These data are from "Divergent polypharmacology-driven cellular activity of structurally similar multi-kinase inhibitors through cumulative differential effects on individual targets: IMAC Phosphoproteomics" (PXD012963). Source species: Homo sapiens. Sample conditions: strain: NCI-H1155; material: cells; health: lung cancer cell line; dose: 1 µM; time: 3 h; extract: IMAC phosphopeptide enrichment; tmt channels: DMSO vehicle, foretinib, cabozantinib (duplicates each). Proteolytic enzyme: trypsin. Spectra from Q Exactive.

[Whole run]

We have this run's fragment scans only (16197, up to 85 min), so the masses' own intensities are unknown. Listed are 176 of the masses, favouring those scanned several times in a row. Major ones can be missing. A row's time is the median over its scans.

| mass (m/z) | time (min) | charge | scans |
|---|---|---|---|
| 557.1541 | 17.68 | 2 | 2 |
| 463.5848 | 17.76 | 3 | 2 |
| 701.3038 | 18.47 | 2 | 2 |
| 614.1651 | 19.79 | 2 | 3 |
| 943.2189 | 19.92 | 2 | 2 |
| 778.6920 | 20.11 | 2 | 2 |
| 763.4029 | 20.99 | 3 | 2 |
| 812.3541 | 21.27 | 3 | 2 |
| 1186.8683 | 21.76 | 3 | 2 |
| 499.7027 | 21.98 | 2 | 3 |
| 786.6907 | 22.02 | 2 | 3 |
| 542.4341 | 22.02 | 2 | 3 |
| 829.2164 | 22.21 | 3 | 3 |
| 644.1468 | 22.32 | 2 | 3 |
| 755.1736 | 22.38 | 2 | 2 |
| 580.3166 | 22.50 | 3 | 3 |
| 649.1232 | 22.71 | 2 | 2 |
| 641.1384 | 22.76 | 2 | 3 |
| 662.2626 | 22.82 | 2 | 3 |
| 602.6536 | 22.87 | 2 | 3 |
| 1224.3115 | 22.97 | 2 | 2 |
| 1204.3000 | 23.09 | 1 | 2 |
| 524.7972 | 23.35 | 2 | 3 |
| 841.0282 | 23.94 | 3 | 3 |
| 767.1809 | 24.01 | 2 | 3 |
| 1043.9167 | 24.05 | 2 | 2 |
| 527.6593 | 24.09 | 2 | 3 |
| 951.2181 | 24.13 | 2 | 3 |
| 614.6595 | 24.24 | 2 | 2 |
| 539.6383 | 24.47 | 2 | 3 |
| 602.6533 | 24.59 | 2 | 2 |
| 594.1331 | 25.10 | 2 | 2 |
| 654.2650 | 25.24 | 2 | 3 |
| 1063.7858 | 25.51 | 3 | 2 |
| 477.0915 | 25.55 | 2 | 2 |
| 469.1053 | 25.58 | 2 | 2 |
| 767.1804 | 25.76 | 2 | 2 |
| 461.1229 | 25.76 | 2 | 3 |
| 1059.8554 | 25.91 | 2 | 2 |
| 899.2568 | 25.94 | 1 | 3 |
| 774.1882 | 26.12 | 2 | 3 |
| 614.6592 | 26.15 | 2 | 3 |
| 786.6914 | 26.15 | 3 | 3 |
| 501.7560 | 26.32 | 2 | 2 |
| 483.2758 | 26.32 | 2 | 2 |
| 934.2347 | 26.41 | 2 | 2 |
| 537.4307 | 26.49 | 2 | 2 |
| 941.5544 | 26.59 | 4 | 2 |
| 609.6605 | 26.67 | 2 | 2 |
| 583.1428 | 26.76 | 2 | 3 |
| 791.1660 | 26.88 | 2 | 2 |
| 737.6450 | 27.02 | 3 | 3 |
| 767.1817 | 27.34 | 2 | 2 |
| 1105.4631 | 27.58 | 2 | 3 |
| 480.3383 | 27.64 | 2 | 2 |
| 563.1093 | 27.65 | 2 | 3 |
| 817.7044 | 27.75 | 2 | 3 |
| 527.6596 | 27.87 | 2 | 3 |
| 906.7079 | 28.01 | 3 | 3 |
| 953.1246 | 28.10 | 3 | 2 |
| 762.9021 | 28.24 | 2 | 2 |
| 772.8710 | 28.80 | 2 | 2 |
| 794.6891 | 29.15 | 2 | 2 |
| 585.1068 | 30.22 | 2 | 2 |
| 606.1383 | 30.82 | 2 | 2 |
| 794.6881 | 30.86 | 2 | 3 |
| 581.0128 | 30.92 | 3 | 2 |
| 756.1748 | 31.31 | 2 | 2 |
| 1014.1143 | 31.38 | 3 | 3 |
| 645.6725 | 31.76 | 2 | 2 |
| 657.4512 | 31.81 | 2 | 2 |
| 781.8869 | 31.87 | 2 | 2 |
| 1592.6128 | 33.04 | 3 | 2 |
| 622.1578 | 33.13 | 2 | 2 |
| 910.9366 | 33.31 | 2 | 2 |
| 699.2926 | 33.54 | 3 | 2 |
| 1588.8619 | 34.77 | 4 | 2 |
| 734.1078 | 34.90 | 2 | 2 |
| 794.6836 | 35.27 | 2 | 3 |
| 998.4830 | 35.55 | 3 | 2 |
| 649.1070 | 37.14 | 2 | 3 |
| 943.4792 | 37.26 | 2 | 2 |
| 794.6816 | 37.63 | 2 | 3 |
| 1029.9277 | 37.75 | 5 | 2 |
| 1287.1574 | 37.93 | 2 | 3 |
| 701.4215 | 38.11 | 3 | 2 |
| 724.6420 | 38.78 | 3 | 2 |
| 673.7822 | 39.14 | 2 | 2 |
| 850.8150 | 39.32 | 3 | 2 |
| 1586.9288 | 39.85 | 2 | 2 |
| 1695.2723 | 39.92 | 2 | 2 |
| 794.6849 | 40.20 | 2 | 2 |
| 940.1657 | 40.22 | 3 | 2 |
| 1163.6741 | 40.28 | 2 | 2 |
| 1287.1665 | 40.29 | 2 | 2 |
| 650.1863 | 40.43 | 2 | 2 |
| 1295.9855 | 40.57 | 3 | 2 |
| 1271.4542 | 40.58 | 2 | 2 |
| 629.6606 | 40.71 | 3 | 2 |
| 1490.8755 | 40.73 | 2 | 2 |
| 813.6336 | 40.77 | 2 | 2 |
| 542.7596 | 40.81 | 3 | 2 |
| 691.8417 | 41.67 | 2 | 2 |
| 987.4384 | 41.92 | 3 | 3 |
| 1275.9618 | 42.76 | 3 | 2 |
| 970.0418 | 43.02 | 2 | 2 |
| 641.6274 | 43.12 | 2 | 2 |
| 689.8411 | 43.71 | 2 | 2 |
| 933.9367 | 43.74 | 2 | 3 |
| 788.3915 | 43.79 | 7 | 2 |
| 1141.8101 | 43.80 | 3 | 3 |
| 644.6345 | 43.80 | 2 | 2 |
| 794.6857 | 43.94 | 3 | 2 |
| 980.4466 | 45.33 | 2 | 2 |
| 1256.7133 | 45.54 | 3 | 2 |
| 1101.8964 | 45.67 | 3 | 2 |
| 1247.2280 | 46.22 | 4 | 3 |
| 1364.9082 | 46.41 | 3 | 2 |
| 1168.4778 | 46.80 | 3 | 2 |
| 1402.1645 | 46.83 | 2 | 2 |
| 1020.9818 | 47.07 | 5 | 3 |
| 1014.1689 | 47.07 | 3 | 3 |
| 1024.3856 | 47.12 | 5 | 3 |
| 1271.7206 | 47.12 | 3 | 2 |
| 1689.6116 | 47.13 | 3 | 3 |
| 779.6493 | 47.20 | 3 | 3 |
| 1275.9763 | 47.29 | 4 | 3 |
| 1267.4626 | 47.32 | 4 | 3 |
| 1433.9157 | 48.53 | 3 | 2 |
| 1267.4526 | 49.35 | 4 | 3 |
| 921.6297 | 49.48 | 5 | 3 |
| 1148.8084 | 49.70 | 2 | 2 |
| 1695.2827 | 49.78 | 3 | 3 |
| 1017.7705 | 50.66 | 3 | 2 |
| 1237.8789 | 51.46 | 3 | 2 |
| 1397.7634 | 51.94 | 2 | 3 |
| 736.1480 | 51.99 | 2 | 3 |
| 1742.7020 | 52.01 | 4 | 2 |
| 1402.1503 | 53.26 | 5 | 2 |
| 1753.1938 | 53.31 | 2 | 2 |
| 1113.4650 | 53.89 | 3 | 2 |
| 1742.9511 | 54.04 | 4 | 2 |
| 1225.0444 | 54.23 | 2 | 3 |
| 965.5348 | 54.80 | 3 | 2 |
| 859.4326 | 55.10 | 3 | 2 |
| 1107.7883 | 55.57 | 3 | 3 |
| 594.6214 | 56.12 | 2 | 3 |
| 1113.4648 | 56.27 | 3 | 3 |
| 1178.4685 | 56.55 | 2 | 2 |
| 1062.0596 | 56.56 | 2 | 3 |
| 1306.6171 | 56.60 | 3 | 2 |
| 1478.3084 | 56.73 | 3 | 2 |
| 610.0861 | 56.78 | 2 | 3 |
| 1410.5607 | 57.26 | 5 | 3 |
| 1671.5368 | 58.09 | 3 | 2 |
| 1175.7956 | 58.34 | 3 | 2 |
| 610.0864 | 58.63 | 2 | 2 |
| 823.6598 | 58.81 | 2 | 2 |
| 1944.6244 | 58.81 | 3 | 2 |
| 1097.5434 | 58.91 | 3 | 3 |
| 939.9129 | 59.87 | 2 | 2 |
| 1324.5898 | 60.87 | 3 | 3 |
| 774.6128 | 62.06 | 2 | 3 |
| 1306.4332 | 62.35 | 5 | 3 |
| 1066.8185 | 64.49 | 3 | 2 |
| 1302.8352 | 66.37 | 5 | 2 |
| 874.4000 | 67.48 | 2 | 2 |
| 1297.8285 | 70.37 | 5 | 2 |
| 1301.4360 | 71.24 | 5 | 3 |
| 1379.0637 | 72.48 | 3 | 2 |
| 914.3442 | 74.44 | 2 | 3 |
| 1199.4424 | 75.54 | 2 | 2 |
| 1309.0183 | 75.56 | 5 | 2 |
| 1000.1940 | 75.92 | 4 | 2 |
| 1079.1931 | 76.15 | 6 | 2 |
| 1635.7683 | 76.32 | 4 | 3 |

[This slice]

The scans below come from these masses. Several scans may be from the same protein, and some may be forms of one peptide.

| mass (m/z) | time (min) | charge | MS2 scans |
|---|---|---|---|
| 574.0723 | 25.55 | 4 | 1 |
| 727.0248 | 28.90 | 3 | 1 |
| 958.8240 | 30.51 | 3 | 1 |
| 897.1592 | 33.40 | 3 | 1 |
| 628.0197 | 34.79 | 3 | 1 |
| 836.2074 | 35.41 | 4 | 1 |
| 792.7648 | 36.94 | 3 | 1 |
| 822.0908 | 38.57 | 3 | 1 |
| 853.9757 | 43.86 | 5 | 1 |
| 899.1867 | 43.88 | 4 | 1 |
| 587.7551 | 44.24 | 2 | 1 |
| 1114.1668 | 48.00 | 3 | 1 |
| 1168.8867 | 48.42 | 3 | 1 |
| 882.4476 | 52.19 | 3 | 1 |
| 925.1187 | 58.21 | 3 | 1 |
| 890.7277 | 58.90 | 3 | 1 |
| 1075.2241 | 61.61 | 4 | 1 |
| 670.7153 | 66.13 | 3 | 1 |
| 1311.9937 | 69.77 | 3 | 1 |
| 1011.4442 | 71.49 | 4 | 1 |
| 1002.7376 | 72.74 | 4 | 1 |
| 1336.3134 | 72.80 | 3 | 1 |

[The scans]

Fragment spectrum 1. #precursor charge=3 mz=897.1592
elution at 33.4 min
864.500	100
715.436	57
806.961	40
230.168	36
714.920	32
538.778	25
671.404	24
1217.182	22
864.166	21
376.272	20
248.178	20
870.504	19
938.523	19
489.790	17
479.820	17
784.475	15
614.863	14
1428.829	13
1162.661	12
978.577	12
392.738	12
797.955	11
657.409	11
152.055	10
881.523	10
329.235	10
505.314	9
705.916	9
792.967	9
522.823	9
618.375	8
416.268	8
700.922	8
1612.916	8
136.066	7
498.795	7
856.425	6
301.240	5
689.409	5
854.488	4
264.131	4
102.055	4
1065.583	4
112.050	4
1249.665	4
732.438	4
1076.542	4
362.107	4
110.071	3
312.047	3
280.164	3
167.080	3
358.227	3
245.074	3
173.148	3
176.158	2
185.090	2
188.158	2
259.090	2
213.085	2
Top hit: (+229.16)-VSPSK(+229.16)SPSLSPSPPS(+79.97)PLEK(+229.16) at M+1 99%
Protein: Microtubule-associated protein 1B (MAP1B, P46821)
Interpreted peaks:
* 102.06 = E immonium
* 167.08 = SP-H2O internal
* 185.09 = SP internal
* 230.17 = whole tag
* 301.24 = a1
* 329.24 = b1
* 358.23 = y4²⁺
* 362.11 = PPS(+79.97) internal
* 376.27 = y1
* 392.74 = y5-H3PO4²⁺
* 416.27 = b2
* 489.79 = y7-H3PO4²⁺
* 505.31 = y2
* 522.82 = b6²⁺
* 538.78 = y7²⁺
* 614.86 = b8²⁺
* 671.40 = b9²⁺
* 705.92 = b10-H2O²⁺
* 714.92 = b10²⁺
* 784.48 = y5-H3PO4
* 797.96 = b12-H2O²⁺
* 806.96 = b12²⁺
* 864.17 = precursor-H3PO4³⁺
* 864.50 = precursor-H3PO4³⁺ 13C
* 881.52 = y6-H3PO4
* 938.52 = b15-H3PO4²⁺
* 978.58 = y7-H3PO4
* 1076.54 = y7
* 1162.66 = y9-H3PO4
* 1428.83 = b10
* 1612.92 = b12

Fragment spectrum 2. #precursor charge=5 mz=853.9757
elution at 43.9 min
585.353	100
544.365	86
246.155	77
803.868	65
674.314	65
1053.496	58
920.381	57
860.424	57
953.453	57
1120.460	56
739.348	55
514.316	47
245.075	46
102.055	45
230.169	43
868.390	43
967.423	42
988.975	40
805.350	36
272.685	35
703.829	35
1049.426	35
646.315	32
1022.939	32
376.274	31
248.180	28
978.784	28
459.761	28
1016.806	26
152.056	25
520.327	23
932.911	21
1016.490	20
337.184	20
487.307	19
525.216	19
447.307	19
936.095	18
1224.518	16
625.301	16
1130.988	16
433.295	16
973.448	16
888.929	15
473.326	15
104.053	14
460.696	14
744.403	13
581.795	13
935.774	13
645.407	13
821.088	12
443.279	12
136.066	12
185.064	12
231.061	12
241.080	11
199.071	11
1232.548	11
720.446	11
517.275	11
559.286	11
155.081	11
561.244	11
Top hit: (+229.16)-AEEDMDEAIEK(+229.16)GEAEQS(+79.97)EEEADEEDK(+229.16)AEDAR at M+1 95%
Protein: Microtubule-associated protein 1B (MAP1B, P46821)
Interpreted peaks:
* 102.06 = E immonium
* 104.05 = M immonium
* 230.17 = whole tag
* 245.08 = ED internal
* 246.16 = y2
* 459.76 = y6²⁺
* 487.31 = EK(+229.16) internal
* 517.28 = y7²⁺
* 559.29 = b3
* 581.80 = y8²⁺
* 646.32 = y9²⁺
* 674.31 = b4
* 703.83 = y10²⁺
* 739.35 = y11²⁺
* 803.87 = y12²⁺
* 805.35 = b5
* 860.42 = b11²⁺
* 868.39 = y13²⁺
* 888.93 = b12²⁺
* 920.38 = b6
* 932.91 = y14²⁺
* 953.45 = b13²⁺
* 967.42 = y15-H3PO4²⁺
* 988.98 = b14²⁺
* 1049.43 = b7
* 1053.50 = b15²⁺
* 1120.46 = b8
* 1224.52 = y20-H3PO4²⁺

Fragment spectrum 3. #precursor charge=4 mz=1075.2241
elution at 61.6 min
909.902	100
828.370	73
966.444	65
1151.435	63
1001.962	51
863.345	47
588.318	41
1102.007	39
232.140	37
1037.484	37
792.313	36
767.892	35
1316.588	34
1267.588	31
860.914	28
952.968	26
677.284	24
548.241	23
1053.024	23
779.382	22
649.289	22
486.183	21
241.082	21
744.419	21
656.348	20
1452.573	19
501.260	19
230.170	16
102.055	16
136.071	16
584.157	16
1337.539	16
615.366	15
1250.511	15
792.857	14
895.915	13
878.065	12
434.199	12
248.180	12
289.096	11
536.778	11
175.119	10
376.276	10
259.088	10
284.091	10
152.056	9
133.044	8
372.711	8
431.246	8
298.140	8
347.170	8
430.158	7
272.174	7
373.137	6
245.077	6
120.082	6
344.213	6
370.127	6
Top hit: (+229.16)-RNTRDET(+79.97)DTWAYIAAEGDQEVLDSVC(+57.02)QADENSDGR at M+2 65%; or (+229.16)-RNT(+79.97)RDETDTWAYIAAEGDQEVLDSVC(+57.02)QADENSDGR at M+2 20%; or (+229.16)-RNTRDETDT(+79.97)WAYIAAEGDQEVLDSVC(+57.02)QADENSDGR at M+2 10%
The fragments leave the site open.
Protein: M-phase phosphoprotein 8 (MPHOSPH8, Q99549)
Interpreted peaks under the best match:
* 102.06 = E immonium
* 133.04 = C(cam) immonium
* 175.12 = y1
* 230.17 = whole tag
* 232.14 = y2
* 245.08 = DE internal
* 289.10 = C(+57.02)Q internal
* 347.17 = y3
* 373.14 = DQE internal
* 430.16 = EGDQ internal
* 434.20 = y4
* 548.24 = y5
* 649.29 = b8²⁺
* 677.28 = y6
* 779.38 = b11-H3PO4²⁺
* 792.31 = y7
* 792.86 = b10²⁺
* 828.37 = b11²⁺
* 860.91 = b12-H3PO4²⁺
* 863.35 = y8
* 878.07 = b20³⁺
* 909.90 = b12²⁺
* 952.97 = b14-H3PO4²⁺
* 966.44 = b13²⁺
* 1001.96 = b14²⁺
* 1037.48 = b15²⁺
* 1053.02 = b16-H3PO4²⁺
* 1102.01 = b16²⁺
* 1151.44 = y10
* 1250.51 = y11
* 1267.59 = b20-H3PO4²⁺
* 1316.59 = b20²⁺
* 1337.54 = y12
* 1452.57 = y13

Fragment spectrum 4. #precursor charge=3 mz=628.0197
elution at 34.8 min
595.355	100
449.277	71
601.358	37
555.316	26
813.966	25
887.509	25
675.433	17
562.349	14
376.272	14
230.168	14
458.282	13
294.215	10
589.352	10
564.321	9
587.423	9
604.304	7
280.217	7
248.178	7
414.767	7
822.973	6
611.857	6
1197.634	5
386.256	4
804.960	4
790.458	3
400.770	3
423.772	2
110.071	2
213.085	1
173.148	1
Top hit: (+229.16)-K(+229.16)PSGS(+79.97)PDLWK(+229.16) 99%
Protein: Chromosome alignment-maintaining phosphoprotein 1 (CHAMP1, Q96JM3)
Interpreted peaks:
* 213.09 = PD internal
* 230.17 = whole tag
* 294.22 = b1²⁺
* 376.27 = y1
* 386.26 = b3²⁺
* 414.77 = b4²⁺
* 449.28 = b5-H3PO4²⁺
* 555.32 = b7-H3PO4²⁺
* 562.35 = y2
* 587.42 = b1
* 595.36 = precursor-H3PO4³⁺
* 604.30 = b7²⁺
* 611.86 = b8-H3PO4²⁺
* 675.43 = y3
* 790.46 = y4
* 887.51 = y5
* 1197.63 = y9-H3PO4

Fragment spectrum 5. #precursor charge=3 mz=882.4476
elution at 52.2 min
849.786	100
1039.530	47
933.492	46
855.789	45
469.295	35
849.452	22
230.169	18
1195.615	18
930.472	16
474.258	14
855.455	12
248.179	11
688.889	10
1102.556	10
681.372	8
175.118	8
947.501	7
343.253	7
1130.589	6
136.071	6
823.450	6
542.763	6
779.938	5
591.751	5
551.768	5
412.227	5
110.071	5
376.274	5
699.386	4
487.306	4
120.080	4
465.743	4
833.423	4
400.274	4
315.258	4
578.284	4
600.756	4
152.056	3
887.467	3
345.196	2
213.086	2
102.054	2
Top hit: (+229.16)-LGS(+79.97)PDYGNSALLSLPGYRPTTR at M+1 90%
Protein: Nuclear mitotic apparatus protein 1 (NUMA1, Q14980)
Interpreted peaks:
* 175.12 = y1
* 213.09 = PD internal
* 230.17 = whole tag
* 315.26 = a1
* 343.25 = b1
* 400.27 = b2
* 465.74 = y8-NH3²⁺
* 469.30 = b3-H3PO4
* 681.37 = b5-H3PO4
* 823.45 = y15²⁺
* 833.42 = y7-NH3
* 849.45 = precursor-H3PO4³⁺
* 849.79 = precursor-H3PO4³⁺ 13C
* 930.47 = y8-NH3
* 933.49 = y17²⁺
* 947.50 = y8
* 1039.53 = y19²⁺
* 1102.56 = y21-H3PO4²⁺
* 1130.59 = y10-NH3

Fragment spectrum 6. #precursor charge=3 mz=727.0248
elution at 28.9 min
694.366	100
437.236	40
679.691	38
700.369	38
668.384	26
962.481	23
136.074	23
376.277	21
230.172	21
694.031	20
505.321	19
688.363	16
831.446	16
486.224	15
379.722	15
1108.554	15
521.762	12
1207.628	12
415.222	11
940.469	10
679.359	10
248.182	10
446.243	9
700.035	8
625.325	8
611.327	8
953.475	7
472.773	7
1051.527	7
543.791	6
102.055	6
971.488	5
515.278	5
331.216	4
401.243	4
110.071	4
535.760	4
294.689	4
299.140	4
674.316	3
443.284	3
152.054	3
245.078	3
Top hit: (+229.16)-TTRTS(+79.97)DVGGYYYEK(+229.16) at M+1 80%; or (+229.16)-TTRT(+79.97)SDVGGYYYEK(+229.16) at M+1 15%
The fragments leave the site open.
Protein: Microtubule-associated protein 1B (MAP1B, P46821)
Interpreted peaks under the best match:
* 102.06 = E immonium
* 136.07 = Y immonium
* 230.17 = whole tag
* 294.69 = b3²⁺
* 331.22 = b1
* 376.28 = y1
* 379.72 = b5-H3PO4²⁺
* 437.24 = b6-H3PO4²⁺
* 486.22 = b6²⁺
* 505.32 = y2
* 515.28 = b8-H3PO4²⁺
* 535.76 = b7²⁺
* 543.79 = b9-H3PO4²⁺
* 625.33 = b10-H3PO4²⁺
* 668.38 = y3
* 674.32 = b10²⁺
* 694.03 = precursor-H3PO4³⁺
* 694.37 = precursor-H3PO4³⁺ 13C
* 831.45 = y4
* 1051.53 = y6
* 1108.55 = y7
* 1207.63 = y8

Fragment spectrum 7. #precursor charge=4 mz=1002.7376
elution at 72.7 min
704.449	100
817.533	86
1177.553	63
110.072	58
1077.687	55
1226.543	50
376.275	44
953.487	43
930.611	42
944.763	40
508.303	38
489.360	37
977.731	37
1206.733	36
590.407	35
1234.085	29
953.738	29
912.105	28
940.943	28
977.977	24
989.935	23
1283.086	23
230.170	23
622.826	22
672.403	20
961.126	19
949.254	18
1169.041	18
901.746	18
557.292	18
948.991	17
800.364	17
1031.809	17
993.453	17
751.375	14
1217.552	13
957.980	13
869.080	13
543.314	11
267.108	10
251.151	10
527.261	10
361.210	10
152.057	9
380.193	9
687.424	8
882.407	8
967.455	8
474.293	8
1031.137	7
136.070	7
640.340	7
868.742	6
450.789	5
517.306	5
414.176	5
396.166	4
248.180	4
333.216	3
Top hit: (+229.16)-MLS(+79.97)K(+229.16)DC(+57.02)S(+79.97)QEYTDSTGIDLHEFLINTLK(+229.16) at M+2 85%; or (+229.16)-MLS(+79.97)K(+229.16)DC(+57.02)SQEY(+79.97)TDSTGIDLHEFLINTLK(+229.16) at M+2 5%; or (+229.16)-MLS(+79.97)K(+229.16)DC(+57.02)SQEYT(+79.97)DSTGIDLHEFLINTLK(+229.16) at M+2 5%
The fragments leave the site open.
Protein: cAMP-regulated phosphoprotein 21 (ARPP21, Q9UBL0)
Interpreted peaks under the best match:
* 110.07 = H immonium
* 230.17 = whole tag
* 251.15 = LH internal
* 267.11 = HE internal
* 333.22 = a1
* 361.21 = b1
* 376.28 = y1
* 380.19 = LHE internal
* 396.17 = HEF-H2O internal
* 414.18 = HEF internal
* 450.79 = b4-H3PO4²⁺
* 474.29 = b2
* 489.36 = y2
* 508.30 = b5-H3PO4²⁺
* 527.26 = LHEF internal
* 543.31 = b3-H3PO4
* 557.29 = b5²⁺
* 590.41 = y3
* 672.40 = y9²⁺
* 687.42 = y4-NH3
* 704.45 = y4
* 800.36 = b9-H3PO4²⁺
* 817.53 = y5
* 930.61 = y6
* 989.94 = b12-H3PO4²⁺
* 1077.69 = y7
* 1206.73 = y8
* 1226.54 = b17-H3PO4²⁺
* 1283.09 = b18-H3PO4²⁺

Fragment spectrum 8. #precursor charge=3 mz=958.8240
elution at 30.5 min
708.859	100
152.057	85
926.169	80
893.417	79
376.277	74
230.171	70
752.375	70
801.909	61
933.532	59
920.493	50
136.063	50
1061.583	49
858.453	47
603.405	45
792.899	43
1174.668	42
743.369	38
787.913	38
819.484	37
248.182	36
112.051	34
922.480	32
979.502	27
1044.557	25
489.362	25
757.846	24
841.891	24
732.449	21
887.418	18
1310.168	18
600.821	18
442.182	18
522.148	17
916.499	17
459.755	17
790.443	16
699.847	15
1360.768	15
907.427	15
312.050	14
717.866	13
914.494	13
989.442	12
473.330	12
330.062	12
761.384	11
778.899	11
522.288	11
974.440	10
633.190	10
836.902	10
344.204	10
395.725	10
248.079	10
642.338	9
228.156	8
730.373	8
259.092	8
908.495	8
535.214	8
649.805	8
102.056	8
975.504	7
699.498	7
Top hit: (+229.16)-YRTAS(+79.97)QGPQTDSVIQNSENIK(+229.16) 80%; or (+229.16)-YRT(+79.97)ASQGPQTDSVIQNSENIK(+229.16) 15%
The fragments leave the site open.
Protein: Rho guanine nucleotide exchange factor 12 (ARHGEF12, Q9NZN5)
Interpreted peaks under the best match:
* 102.06 = E immonium
* 230.17 = whole tag
* 376.28 = y1
* 395.73 = b5-H3PO4²⁺
* 459.76 = b6-H3PO4²⁺
* 489.36 = y2
* 522.29 = y7-H2O²⁺
* 600.82 = b9-H3PO4²⁺
* 603.41 = y3
* 649.81 = b9²⁺
* 708.86 = b11-H3PO4²⁺
* 732.45 = y4
* 752.38 = b12-H3PO4²⁺
* 757.85 = b11²⁺
* 790.44 = b5-H3PO4
* 801.91 = b13-H3PO4²⁺
* 819.48 = y5
* 841.89 = b13-H2O²⁺
* 858.45 = b14-H3PO4²⁺
* 916.50 = y6-NH3
* 922.48 = b15-H3PO4²⁺
* 926.17 = precursor-H3PO4³⁺
* 933.53 = y6
* 979.50 = b16-H3PO4²⁺
* 1044.56 = y7-NH3
* 1061.58 = y7
* 1174.67 = y8
* 1360.77 = y10

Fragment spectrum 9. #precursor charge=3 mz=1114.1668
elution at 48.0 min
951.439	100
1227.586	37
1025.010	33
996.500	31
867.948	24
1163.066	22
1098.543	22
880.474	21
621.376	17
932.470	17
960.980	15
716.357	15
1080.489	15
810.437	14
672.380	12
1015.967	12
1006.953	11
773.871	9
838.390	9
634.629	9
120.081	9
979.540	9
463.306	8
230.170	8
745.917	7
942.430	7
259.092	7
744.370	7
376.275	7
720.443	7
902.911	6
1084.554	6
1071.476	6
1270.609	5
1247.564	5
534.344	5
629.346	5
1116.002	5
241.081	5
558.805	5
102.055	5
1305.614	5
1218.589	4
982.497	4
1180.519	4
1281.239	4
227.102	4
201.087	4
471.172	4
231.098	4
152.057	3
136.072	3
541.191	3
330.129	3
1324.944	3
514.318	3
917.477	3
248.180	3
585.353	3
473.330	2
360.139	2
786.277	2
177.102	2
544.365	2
Top hit: (+229.16)-QGVDDIEK(+229.16)FEDEGAGFEESSETGDYE 99%
Protein: Microtubule-associated protein 1B (MAP1B, P46821)
Interpreted peaks:
* 102.06 = E immonium
* 120.08 = F immonium
* 230.17 = whole tag
* 231.10 = ET internal
* 241.08 = EE-H2O internal
* 259.09 = EE internal
* 330.13 = VDD internal
* 514.32 = b3
* 629.35 = b4
* 672.38 = b8²⁺
* 744.37 = b5
* 745.92 = b9²⁺
* 810.44 = b10²⁺
* 867.95 = b11²⁺
* 932.47 = b12²⁺
* 960.98 = b13²⁺
* 996.50 = b14²⁺
* 1025.01 = b15²⁺
* 1098.54 = b16²⁺
* 1163.07 = b17²⁺
* 1218.59 = b18-H2O²⁺
* 1227.59 = b18²⁺
* 1305.61 = b20-H2O²⁺

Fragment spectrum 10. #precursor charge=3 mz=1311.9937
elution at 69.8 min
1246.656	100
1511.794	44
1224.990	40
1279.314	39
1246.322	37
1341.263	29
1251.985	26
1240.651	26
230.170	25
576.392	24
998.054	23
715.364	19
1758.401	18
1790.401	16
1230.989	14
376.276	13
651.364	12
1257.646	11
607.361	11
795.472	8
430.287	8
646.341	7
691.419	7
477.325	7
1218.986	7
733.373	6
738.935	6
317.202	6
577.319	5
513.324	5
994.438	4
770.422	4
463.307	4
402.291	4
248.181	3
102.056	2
Top hit: (+229.16)-SLM(+15.99)S(+79.97)S(+79.97)PEDLTK(+229.16)DFEELK(+229.16)AEEVDVTK(+229.16) at M+1 65%; or (+229.16)-SLM(+15.99)SS(+79.97)PEDLT(+79.97)K(+229.16)DFEELK(+229.16)AEEVDVTK(+229.16) at M+1 20%; or (+229.16)-SLM(+15.99)S(+79.97)SPEDLT(+79.97)K(+229.16)DFEELK(+229.16)AEEVDVTK(+229.16) at M+1 10%
The fragments leave the site open.
Protein: Microtubule-associated protein 1B (MAP1B, P46821)
Interpreted peaks under the best match:
* 102.06 = E immonium
* 230.17 = whole tag
* 317.20 = b1
* 376.28 = y1
* 402.29 = a2
* 430.29 = b2
* 477.33 = y2
* 513.32 = b3-CH4SO
* 576.39 = y3
* 577.32 = b3
* 646.34 = b4-H3PO4
* 691.42 = y4
* 738.94 = y9²⁺
* 795.47 = y10²⁺
* 998.05 = y13²⁺
* 1341.26 = y17²⁺

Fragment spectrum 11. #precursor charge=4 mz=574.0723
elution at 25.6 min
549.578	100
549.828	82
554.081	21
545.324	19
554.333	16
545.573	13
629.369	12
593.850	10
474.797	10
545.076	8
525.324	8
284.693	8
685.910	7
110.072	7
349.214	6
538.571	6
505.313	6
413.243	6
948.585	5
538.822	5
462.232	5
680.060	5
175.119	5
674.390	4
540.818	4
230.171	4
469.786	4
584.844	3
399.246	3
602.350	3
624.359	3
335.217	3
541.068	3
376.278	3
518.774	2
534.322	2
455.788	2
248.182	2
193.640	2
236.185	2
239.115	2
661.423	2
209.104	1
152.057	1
Top hit: (+229.16)-RLS(+79.97)EQLAHTPTAFK(+229.16)R 99%
Protein: Isoform 2 of Phosphatidylinositol 4-kinase beta (PI4KB, Q9UBF8-2) (or a close relative)
Interpreted peaks:
* 110.07 = H immonium
* 175.12 = y1
* 193.64 = b1²⁺
* 209.10 = AH internal
* 230.17 = whole tag
* 239.12 = HT internal
* 284.69 = b3-H3PO4²⁺
* 349.21 = b4-H3PO4²⁺
* 413.24 = b5-H3PO4²⁺
* 462.23 = b5²⁺
* 469.79 = b6-H3PO4²⁺
* 474.80 = y6²⁺
* 518.77 = b6²⁺
* 525.32 = y7²⁺
* 549.58 = precursor-H3PO4⁴⁺
* 549.83 = precursor-H3PO4⁴⁺ 13C
* 584.84 = y8-H2O²⁺
* 593.85 = y8²⁺
* 624.36 = b9-H3PO4²⁺
* 629.37 = y9²⁺
* 685.91 = y10²⁺
* 948.59 = y6

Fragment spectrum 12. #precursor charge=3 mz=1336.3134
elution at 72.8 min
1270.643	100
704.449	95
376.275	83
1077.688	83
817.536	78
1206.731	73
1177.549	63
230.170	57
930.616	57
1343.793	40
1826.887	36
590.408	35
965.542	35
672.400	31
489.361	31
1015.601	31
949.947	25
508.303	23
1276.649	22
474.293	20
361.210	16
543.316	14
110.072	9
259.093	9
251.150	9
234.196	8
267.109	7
Top hit: (+229.16)-MLS(+79.97)K(+229.16)DC(+57.02)S(+79.97)QEYTDSTGIDLHEFLINTLK(+229.16) at M+1 45%; or (+229.16)-MLS(+79.97)K(+229.16)DC(+57.02)SQEY(+79.97)TDSTGIDLHEFLINTLK(+229.16) at M+1 15%; or (+229.16)-MLS(+79.97)K(+229.16)DC(+57.02)SQEYTDS(+79.97)TGIDLHEFLINTLK(+229.16) at M+1 15%; or (+229.16)-MLS(+79.97)K(+229.16)DC(+57.02)SQEYT(+79.97)DSTGIDLHEFLINTLK(+229.16) at M+1 15%
The fragments leave the site open.
Protein: cAMP-regulated phosphoprotein 21 (ARPP21, Q9UBL0)
Interpreted peaks under the best match:
* 110.07 = H immonium
* 230.17 = whole tag
* 251.15 = LH internal
* 267.11 = HE internal
* 361.21 = b1
* 376.28 = y1
* 474.29 = b2
* 489.36 = y2
* 508.30 = b5-H3PO4²⁺
* 543.32 = b3-H3PO4
* 590.41 = y3
* 672.40 = y9²⁺
* 704.45 = y4
* 817.54 = y5
* 930.62 = y6
* 965.54 = y15²⁺
* 1015.60 = b5-H3PO4
* 1077.69 = y7
* 1206.73 = y8
* 1343.79 = y9

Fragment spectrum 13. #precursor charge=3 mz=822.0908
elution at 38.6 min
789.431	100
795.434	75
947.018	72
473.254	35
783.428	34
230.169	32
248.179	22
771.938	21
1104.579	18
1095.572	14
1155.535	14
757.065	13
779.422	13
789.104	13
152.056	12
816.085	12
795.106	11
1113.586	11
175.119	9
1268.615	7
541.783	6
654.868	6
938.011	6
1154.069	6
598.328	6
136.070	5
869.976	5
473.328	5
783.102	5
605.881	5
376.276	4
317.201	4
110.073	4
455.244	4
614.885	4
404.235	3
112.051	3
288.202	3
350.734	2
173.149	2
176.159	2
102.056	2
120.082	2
Top hit: (+229.16)-SSS(+79.97)PGK(+229.16)LLGSGYGGLTGGSSR at M+1 90%
Protein: CLIP-associating protein 1 (CLASP1, Q7Z460)
Interpreted peaks:
* 175.12 = y1
* 230.17 = whole tag
* 317.20 = b1
* 404.24 = b2
* 473.25 = b3-H3PO4
* 541.78 = b6²⁺
* 598.33 = b7²⁺
* 605.88 = b8-H3PO4²⁺
* 654.87 = b8²⁺
* 789.10 = precursor-H3PO4³⁺
* 816.09 = precursor-NH3³⁺
* 869.98 = y16²⁺
* 938.01 = y18-H2O²⁺
* 947.02 = y18²⁺
* 1155.54 = y13
* 1268.62 = y14

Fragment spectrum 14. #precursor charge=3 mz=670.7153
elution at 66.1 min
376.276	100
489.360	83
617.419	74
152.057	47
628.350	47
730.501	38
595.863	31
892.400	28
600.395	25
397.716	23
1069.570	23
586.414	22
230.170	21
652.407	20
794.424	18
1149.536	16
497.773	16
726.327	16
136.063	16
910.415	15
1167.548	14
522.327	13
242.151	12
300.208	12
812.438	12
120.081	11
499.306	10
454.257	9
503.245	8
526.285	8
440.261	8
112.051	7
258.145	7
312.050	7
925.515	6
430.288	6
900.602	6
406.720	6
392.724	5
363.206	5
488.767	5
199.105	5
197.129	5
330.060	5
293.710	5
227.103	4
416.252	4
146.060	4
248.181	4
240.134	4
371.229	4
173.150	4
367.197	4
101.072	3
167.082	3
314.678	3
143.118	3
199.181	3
Top hit: (+229.16)-TVS(+79.97)EPSLSGLLQIK(+229.16) 98%
Protein: Methylcytosine dioxygenase TET2 (TET2, Q6N021)
Interpreted peaks:
* 101.07 = Q immonium
* 227.10 = EP internal
* 230.17 = whole tag
* 240.13 = LSG-H2O internal
* 242.15 = LQ internal
* 258.15 = LSG internal
* 371.23 = LSGL internal
* 376.28 = y1
* 430.29 = b2
* 489.36 = y2
* 499.31 = b3-H3PO4
* 600.40 = y3-NH3
* 617.42 = y3
* 628.35 = b4-H3PO4
* 726.33 = b4
* 730.50 = y4
* 812.44 = b6-H3PO4
* 892.40 = b6-H2O
* 900.60 = y6
* 910.42 = b6
* 925.52 = b7-H3PO4
* 1069.57 = b9-H3PO4
* 1149.54 = b9-H2O
* 1167.55 = b9

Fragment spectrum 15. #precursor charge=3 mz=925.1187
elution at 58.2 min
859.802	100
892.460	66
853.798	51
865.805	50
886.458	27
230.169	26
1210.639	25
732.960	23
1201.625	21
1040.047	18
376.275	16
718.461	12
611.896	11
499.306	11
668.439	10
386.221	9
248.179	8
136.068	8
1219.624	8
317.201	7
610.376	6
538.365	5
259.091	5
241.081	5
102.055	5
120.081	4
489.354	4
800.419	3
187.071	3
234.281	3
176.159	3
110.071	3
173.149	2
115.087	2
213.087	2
Top hit: (+229.16)-SS(+79.97)LS(+79.97)GDEEDELFK(+229.16)GATLK(+229.16) 95%
Protein: FK506-binding protein 15 (FKBP15, Q5T1M5)
Interpreted peaks:
* 102.06 = E immonium
* 120.08 = F immonium
* 230.17 = whole tag
* 317.20 = b1
* 376.28 = y1
* 386.22 = b2-H3PO4
* 489.35 = y2
* 499.31 = b3-H3PO4
* 538.37 = y6²⁺
* 611.90 = y7²⁺
* 668.44 = y8²⁺
* 718.46 = y5
* 732.96 = y9²⁺
* 892.46 = precursor-H3PO4³⁺
* 1040.05 = y15-H3PO4²⁺

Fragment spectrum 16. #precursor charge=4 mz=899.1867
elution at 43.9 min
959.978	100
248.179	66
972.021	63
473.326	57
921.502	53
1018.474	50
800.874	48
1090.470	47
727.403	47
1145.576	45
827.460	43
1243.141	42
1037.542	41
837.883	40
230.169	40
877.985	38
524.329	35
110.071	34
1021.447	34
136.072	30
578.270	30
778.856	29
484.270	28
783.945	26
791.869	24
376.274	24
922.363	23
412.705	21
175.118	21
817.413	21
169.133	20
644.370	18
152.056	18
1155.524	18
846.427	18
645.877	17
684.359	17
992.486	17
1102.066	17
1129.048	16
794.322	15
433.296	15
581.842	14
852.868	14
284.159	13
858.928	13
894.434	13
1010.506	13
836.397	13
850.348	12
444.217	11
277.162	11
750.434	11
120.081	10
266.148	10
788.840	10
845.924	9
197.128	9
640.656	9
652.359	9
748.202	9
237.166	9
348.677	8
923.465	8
Top hit: (+229.16)-QGS(+79.97)PDQVSPVSEMTSTSLYQDK(+229.16)QEGK(+229.16) 99%
Protein: Microtubule-associated protein 1B (MAP1B, P46821)
Interpreted peaks:
* 230.17 = whole tag
* 266.15 = VSP-H2O internal
* 284.16 = VSP internal
* 376.27 = y1
* 433.30 = y2
* 484.27 = b3-H3PO4
* 524.33 = y5²⁺
* 581.84 = y6²⁺
* 645.88 = y7²⁺
* 727.40 = y8²⁺
* 783.95 = y9²⁺
* 794.32 = b5
* 827.46 = y10²⁺
* 877.99 = y11²⁺
* 921.50 = y12²⁺
* 923.47 = b7-H3PO4
* 972.02 = y13²⁺
* 1010.51 = b8-H3PO4
* 1021.45 = b7
* 1037.54 = y14²⁺
* 1090.47 = b8-H2O
* 1102.07 = y15²⁺
* 1145.58 = y16²⁺

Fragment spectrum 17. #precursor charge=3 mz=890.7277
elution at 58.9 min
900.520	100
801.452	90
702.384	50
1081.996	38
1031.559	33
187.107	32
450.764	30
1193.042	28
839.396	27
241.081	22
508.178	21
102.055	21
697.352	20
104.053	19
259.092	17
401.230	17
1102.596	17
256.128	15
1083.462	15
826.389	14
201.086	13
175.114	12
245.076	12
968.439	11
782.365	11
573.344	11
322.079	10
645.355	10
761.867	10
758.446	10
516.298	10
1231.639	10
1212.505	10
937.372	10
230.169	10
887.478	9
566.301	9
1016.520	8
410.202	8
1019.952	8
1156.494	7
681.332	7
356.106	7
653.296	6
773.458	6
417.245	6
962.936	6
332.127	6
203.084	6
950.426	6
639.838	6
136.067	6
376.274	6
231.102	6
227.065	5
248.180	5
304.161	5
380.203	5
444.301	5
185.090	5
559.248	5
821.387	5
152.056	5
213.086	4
Top hit: (+229.16)-TLEEVVMAEEEDEGTDRPGS(+79.97)PA 99%
Protein: SAC3 domain-containing protein 1 (SAC3D1, A6NKF1)
Interpreted peaks:
* 102.06 = E immonium
* 104.05 = M immonium
* 187.11 = y2
* 201.09 = AE internal
* 203.08 = MA internal
* 227.07 = ED-H2O internal
* 230.17 = whole tag
* 241.08 = EE-H2O internal
* 245.08 = ED internal
* 256.13 = y3-H3PO4
* 259.09 = EE internal
* 322.08 = PGS(+79.97) internal
* 332.13 = MAE internal
* 410.20 = y5-H3PO4
* 444.30 = b2
* 508.18 = y5
* 566.30 = y6-H3PO4
* 573.34 = b3
* 681.33 = y7-H3PO4
* 702.38 = b4
* 773.46 = a5
* 801.45 = b5
* 839.40 = y9-H3PO4
* 900.52 = b6
* 937.37 = y9
* 968.44 = y10-H3PO4
* 1031.56 = b7
* 1082.00 = b17²⁺
* 1083.46 = y11-H3PO4
* 1102.60 = b8
* 1212.51 = y12-H3PO4
* 1231.64 = b9

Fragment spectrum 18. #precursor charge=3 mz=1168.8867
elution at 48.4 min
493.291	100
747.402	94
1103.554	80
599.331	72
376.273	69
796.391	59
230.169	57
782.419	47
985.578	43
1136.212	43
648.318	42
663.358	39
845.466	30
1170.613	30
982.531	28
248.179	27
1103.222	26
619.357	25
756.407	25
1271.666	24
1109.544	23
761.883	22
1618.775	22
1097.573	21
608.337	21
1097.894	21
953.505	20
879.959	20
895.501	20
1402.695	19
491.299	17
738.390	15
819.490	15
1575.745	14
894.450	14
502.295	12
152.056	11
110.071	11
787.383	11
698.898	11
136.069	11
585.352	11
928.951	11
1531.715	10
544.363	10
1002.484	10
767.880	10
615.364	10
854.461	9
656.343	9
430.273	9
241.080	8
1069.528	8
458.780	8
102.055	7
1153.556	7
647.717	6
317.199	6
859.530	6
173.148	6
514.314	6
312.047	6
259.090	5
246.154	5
Top hit: (+229.16)-SGK(+229.16)QGS(+79.97)PDQVS(+79.97)PVSEMTSTSLYQDK(+229.16) at M+1 99%
Protein: Microtubule-associated protein 1B (MAP1B, P46821)
Interpreted peaks:
* 102.06 = E immonium
* 230.17 = whole tag
* 246.15 = y2²⁺
* 317.20 = b1
* 376.27 = y1
* 430.27 = b4²⁺
* 458.78 = b5²⁺
* 491.30 = y2
* 493.29 = b6-H3PO4²⁺
* 599.33 = b8-H3PO4²⁺
* 619.36 = y3
* 648.32 = b8²⁺
* 663.36 = b9-H3PO4²⁺
* 761.88 = b10²⁺
* 782.42 = y4
* 796.39 = b11-H3PO4²⁺
* 859.53 = b4
* 894.45 = b13-H3PO4²⁺
* 895.50 = y5
* 982.53 = y6
* 985.58 = b6-H3PO4
* 1002.48 = b15-H3PO4²⁺
* 1170.61 = y8
* 1271.67 = y9
* 1402.70 = y10
* 1618.78 = y12

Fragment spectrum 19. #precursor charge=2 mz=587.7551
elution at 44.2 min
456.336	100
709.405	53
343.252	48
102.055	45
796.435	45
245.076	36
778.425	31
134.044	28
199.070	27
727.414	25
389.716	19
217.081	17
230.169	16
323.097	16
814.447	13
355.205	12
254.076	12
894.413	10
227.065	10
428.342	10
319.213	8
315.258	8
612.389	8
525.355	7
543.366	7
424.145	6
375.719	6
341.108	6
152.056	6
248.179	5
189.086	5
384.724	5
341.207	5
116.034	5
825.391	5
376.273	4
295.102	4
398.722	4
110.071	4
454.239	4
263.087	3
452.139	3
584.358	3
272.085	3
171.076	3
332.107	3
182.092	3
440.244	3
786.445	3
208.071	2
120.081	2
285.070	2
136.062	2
Top hit: (+229.16)-LISS(+79.97)DSED 95%
Protein: Telomeric repeat-binding factor 1 (TERF1, P54274)
Interpreted peaks:
* 102.06 = E immonium
* 116.03 = y1-H2O
* 134.04 = y1
* 189.09 = SE-CO internal
* 199.07 = SE-H2O internal
* 217.08 = SE internal
* 230.17 = whole tag
* 245.08 = y2-H2O
* 263.09 = y2
* 315.26 = a1
* 332.11 = y3-H2O
* 343.25 = b1
* 428.34 = a2
* 456.34 = b2
* 525.36 = b3-H2O
* 543.37 = b3
* 612.39 = b4-H3PO4
* 727.41 = b5-H3PO4
* 814.45 = b6-H3PO4
* 825.39 = b5
* 894.41 = b6-H2O

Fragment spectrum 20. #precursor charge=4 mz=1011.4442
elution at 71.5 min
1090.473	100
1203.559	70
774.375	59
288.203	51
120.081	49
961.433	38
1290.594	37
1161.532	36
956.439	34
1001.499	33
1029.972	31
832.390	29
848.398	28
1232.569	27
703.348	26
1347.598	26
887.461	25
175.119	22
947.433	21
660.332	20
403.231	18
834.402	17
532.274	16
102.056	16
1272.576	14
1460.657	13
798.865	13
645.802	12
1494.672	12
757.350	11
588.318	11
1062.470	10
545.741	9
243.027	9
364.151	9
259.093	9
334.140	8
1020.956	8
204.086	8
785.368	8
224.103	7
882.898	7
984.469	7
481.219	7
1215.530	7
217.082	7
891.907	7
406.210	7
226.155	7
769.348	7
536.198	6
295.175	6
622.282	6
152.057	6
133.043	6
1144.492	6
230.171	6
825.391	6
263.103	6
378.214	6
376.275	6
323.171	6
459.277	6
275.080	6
Top hit: (+229.16)-TQEDEEEISTS(+79.97)PGVSEFVSDAFDAC(+57.02)NLNQEDLR at M+2 75%; or (+229.16)-TQEDEEEISTSPGVS(+79.97)EFVSDAFDAC(+57.02)NLNQEDLR at M+2 10%; or (+229.16)-TQEDEEEISTSPGVSEFVS(+79.97)DAFDAC(+57.02)NLNQEDLR at M+2 10%
The fragments leave the site open.
Protein: Synapse-associated protein 1 (SYAP1, Q96A49)
Interpreted peaks under the best match:
* 102.06 = E immonium
* 120.08 = F immonium
* 133.04 = C(cam) immonium
* 175.12 = y1
* 217.08 = SE internal
* 230.17 = whole tag
* 259.09 = EE internal
* 263.10 = FD internal
* 275.08 = C(+57.02)N internal
* 288.20 = y2
* 334.14 = DAF internal
* 364.15 = SEF internal
* 403.23 = y3
* 459.28 = b2
* 532.27 = y4
* 588.32 = b3
* 660.33 = y5
* 703.35 = b4
* 757.35 = y6-NH3
* 774.38 = y6
* 832.39 = b5
* 887.46 = y7
* 961.43 = b6
* 984.47 = y8-NH3
* 1001.50 = y8
* 1090.47 = b7
* 1161.53 = y9
* 1203.56 = b8
* 1232.57 = y10
* 1272.58 = b9-H2O
* 1290.59 = b9
* 1347.60 = y11
* 1460.66 = b11-H3PO4
* 1494.67 = y12

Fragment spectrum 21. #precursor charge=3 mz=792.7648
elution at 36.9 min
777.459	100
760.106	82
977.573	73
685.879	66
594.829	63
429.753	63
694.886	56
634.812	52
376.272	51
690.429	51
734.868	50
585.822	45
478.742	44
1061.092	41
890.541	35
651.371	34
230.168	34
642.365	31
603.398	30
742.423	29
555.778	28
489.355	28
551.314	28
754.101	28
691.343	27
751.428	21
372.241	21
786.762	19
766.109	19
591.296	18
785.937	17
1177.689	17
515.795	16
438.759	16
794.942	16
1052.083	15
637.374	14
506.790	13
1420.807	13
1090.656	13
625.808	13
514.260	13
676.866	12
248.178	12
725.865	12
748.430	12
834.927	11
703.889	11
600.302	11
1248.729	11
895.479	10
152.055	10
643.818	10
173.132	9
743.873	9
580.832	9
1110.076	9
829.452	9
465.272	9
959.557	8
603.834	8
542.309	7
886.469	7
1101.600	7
Top hit: (+229.16)-S(+79.97)K(+229.16)SDATASISLSSNLK(+229.16) 75%; or (+229.16)-SK(+229.16)S(+79.97)DATASISLSSNLK(+229.16) 20%
The fragments leave the site open.
Protein: Isoform 2 of Phosphatidylinositol 4-kinase beta (PI4KB, Q9UBF8-2) (or a close relative)
Interpreted peaks under the best match:
* 230.17 = whole tag
* 372.24 = b3-H3PO4²⁺
* 376.27 = y1
* 429.75 = b4-H3PO4²⁺
* 465.27 = b5-H3PO4²⁺
* 478.74 = b4²⁺
* 489.36 = y2
* 514.26 = b5²⁺
* 515.80 = b6-H3PO4²⁺
* 551.31 = b7-H3PO4²⁺
* 555.78 = b6-H2O²⁺
* 580.83 = y9-NH3²⁺
* 591.30 = b7-H2O²⁺
* 594.83 = b8-H3PO4²⁺
* 600.30 = b7²⁺
* 603.40 = y3
* 634.81 = b8-H2O²⁺
* 643.82 = b8²⁺
* 651.37 = b9-H3PO4²⁺
* 690.43 = y4
* 694.89 = b10-H3PO4²⁺
* 734.87 = b10-H2O²⁺
* 743.87 = b10²⁺
* 751.43 = b11-H3PO4²⁺
* 760.11 = precursor-H3PO4³⁺
* 777.46 = y5
* 786.76 = precursor-H2O³⁺
* 794.94 = b12-H3PO4²⁺
* 834.93 = b12-H2O²⁺
* 890.54 = y6
* 895.48 = b14-H3PO4²⁺
* 959.56 = y7-H2O
* 977.57 = y7
* 1090.66 = y8
* 1177.69 = y9
* 1248.73 = y10
* 1420.81 = y12

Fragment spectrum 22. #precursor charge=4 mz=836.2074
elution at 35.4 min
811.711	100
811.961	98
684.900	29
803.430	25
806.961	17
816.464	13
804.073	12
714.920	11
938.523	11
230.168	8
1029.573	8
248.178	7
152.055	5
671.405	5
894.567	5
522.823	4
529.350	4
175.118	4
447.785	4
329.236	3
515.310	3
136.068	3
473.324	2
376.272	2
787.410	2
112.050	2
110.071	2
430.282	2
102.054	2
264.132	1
Top hit: (+229.16)-VSPSK(+229.16)SPSLSPSPPS(+79.97)PLEK(+229.16)TPLGER 90%
Protein: Microtubule-associated protein 1B (MAP1B, P46821)
Interpreted peaks:
* 102.05 = E immonium
* 175.12 = y1
* 230.17 = whole tag
* 329.24 = b1
* 515.31 = y7²⁺
* 522.82 = b6²⁺
* 671.41 = b9²⁺
* 684.90 = y10²⁺
* 714.92 = b10²⁺
* 806.96 = b12²⁺
* 811.71 = precursor-H3PO4⁴⁺
* 811.96 = precursor-H3PO4⁴⁺ 13C
* 816.46 = y13-H3PO4²⁺
* 938.52 = b15-H3PO4²⁺

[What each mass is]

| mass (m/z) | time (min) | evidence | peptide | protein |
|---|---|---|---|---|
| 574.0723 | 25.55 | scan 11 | (+229.16)-RLS(+79.97)EQLAHTPTAFK(+229.16)R | PI4KB (or a close relative) |
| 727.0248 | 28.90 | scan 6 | (+229.16)-TTRTS(+79.97)DVGGYYYEK(+229.16) at M+1 (site uncertain) | MAP1B |
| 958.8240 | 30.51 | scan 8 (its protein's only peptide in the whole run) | (+229.16)-YRTAS(+79.97)QGPQTDSVIQNSENIK(+229.16) (site uncertain) | ARHGEF12 (rests on one peptide) |
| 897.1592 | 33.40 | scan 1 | (+229.16)-VSPSK(+229.16)SPSLSPSPPS(+79.97)PLEK(+229.16) at M+1 | MAP1B |
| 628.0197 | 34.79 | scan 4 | (+229.16)-K(+229.16)PSGS(+79.97)PDLWK(+229.16) | CHAMP1 |
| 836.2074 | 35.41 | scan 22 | (+229.16)-VSPSK(+229.16)SPSLSPSPPS(+79.97)PLEK(+229.16)TPLGER | MAP1B |
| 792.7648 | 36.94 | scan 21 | (+229.16)-S(+79.97)K(+229.16)SDATASISLSSNLK(+229.16) (site uncertain) | PI4KB (or a close relative) |
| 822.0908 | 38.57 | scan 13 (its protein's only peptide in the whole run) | (+229.16)-SSS(+79.97)PGK(+229.16)LLGSGYGGLTGGSSR at M+1 | CLASP1 (rests on one peptide) |
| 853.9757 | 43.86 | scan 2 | (+229.16)-AEEDMDEAIEK(+229.16)GEAEQS(+79.97)EEEADEEDK(+229.16)AEDAR at M+1 | MAP1B |
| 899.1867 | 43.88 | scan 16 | (+229.16)-QGS(+79.97)PDQVSPVSEMTSTSLYQDK(+229.16)QEGK(+229.16) | MAP1B |
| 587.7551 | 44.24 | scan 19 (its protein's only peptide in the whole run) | (+229.16)-LISS(+79.97)DSED | TERF1 (rests on one peptide) |
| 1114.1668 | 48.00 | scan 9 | (+229.16)-QGVDDIEK(+229.16)FEDEGAGFEESSETGDYE | MAP1B |
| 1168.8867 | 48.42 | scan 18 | (+229.16)-SGK(+229.16)QGS(+79.97)PDQVS(+79.97)PVSEMTSTSLYQDK(+229.16) at M+1 | MAP1B |
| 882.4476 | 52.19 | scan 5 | (+229.16)-LGS(+79.97)PDYGNSALLSLPGYRPTTR at M+1 | NUMA1 |
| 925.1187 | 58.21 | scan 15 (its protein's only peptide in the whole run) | (+229.16)-SS(+79.97)LS(+79.97)GDEEDELFK(+229.16)GATLK(+229.16) | FKBP15 (rests on one peptide) |
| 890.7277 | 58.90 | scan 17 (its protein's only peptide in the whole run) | (+229.16)-TLEEVVMAEEEDEGTDRPGS(+79.97)PA | SAC3D1 (rests on one peptide) |
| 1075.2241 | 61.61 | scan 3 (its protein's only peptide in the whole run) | (+229.16)-RNTRDET(+79.97)DTWAYIAAEGDQEVLDSVC(+57.02)QADENSDGR at M+2 (site uncertain) | MPHOSPH8 (rests on one peptide) |
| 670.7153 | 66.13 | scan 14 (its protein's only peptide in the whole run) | (+229.16)-TVS(+79.97)EPSLSGLLQIK(+229.16) | TET2 (rests on one peptide) |
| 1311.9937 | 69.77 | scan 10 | (+229.16)-SLM(+15.99)S(+79.97)S(+79.97)PEDLTK(+229.16)DFEELK(+229.16)AEEVDVTK(+229.16) at M+1 (site uncertain) | MAP1B |
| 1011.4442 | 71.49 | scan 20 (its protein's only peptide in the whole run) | (+229.16)-TQEDEEEISTS(+79.97)PGVSEFVSDAFDAC(+57.02)NLNQEDLR at M+2 (site uncertain) | SYAP1 (rests on one peptide) |
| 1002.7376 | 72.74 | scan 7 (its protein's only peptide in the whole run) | (+229.16)-MLS(+79.97)K(+229.16)DC(+57.02)S(+79.97)QEYTDSTGIDLHEFLINTLK(+229.16) at M+2 (site uncertain) | ARPP21 (rests on one peptide) |
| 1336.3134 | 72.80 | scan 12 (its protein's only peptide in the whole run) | (+229.16)-MLS(+79.97)K(+229.16)DC(+57.02)S(+79.97)QEYTDSTGIDLHEFLINTLK(+229.16) at M+1 (site uncertain) | ARPP21 (rests on one peptide) |

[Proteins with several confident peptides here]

- Scans 1, 2, 6, 9, 10, 16, 18 and 22: 8 peptides of Microtubule-associated protein 1B (MAP1B, P46821). These scans cover residues 828-852, 918-943, 1000-1030, 1251-1275, 1433-1461 and 1895-1908 of its 2468 residues.
- Scans 11 and 21: 2 peptides of Isoform 2 of Phosphatidylinositol 4-kinase beta (PI4KB, Q9UBF8-2). These scans cover residues 275-290 and 494-508 of its 801 residues. Each could also come from a close relative.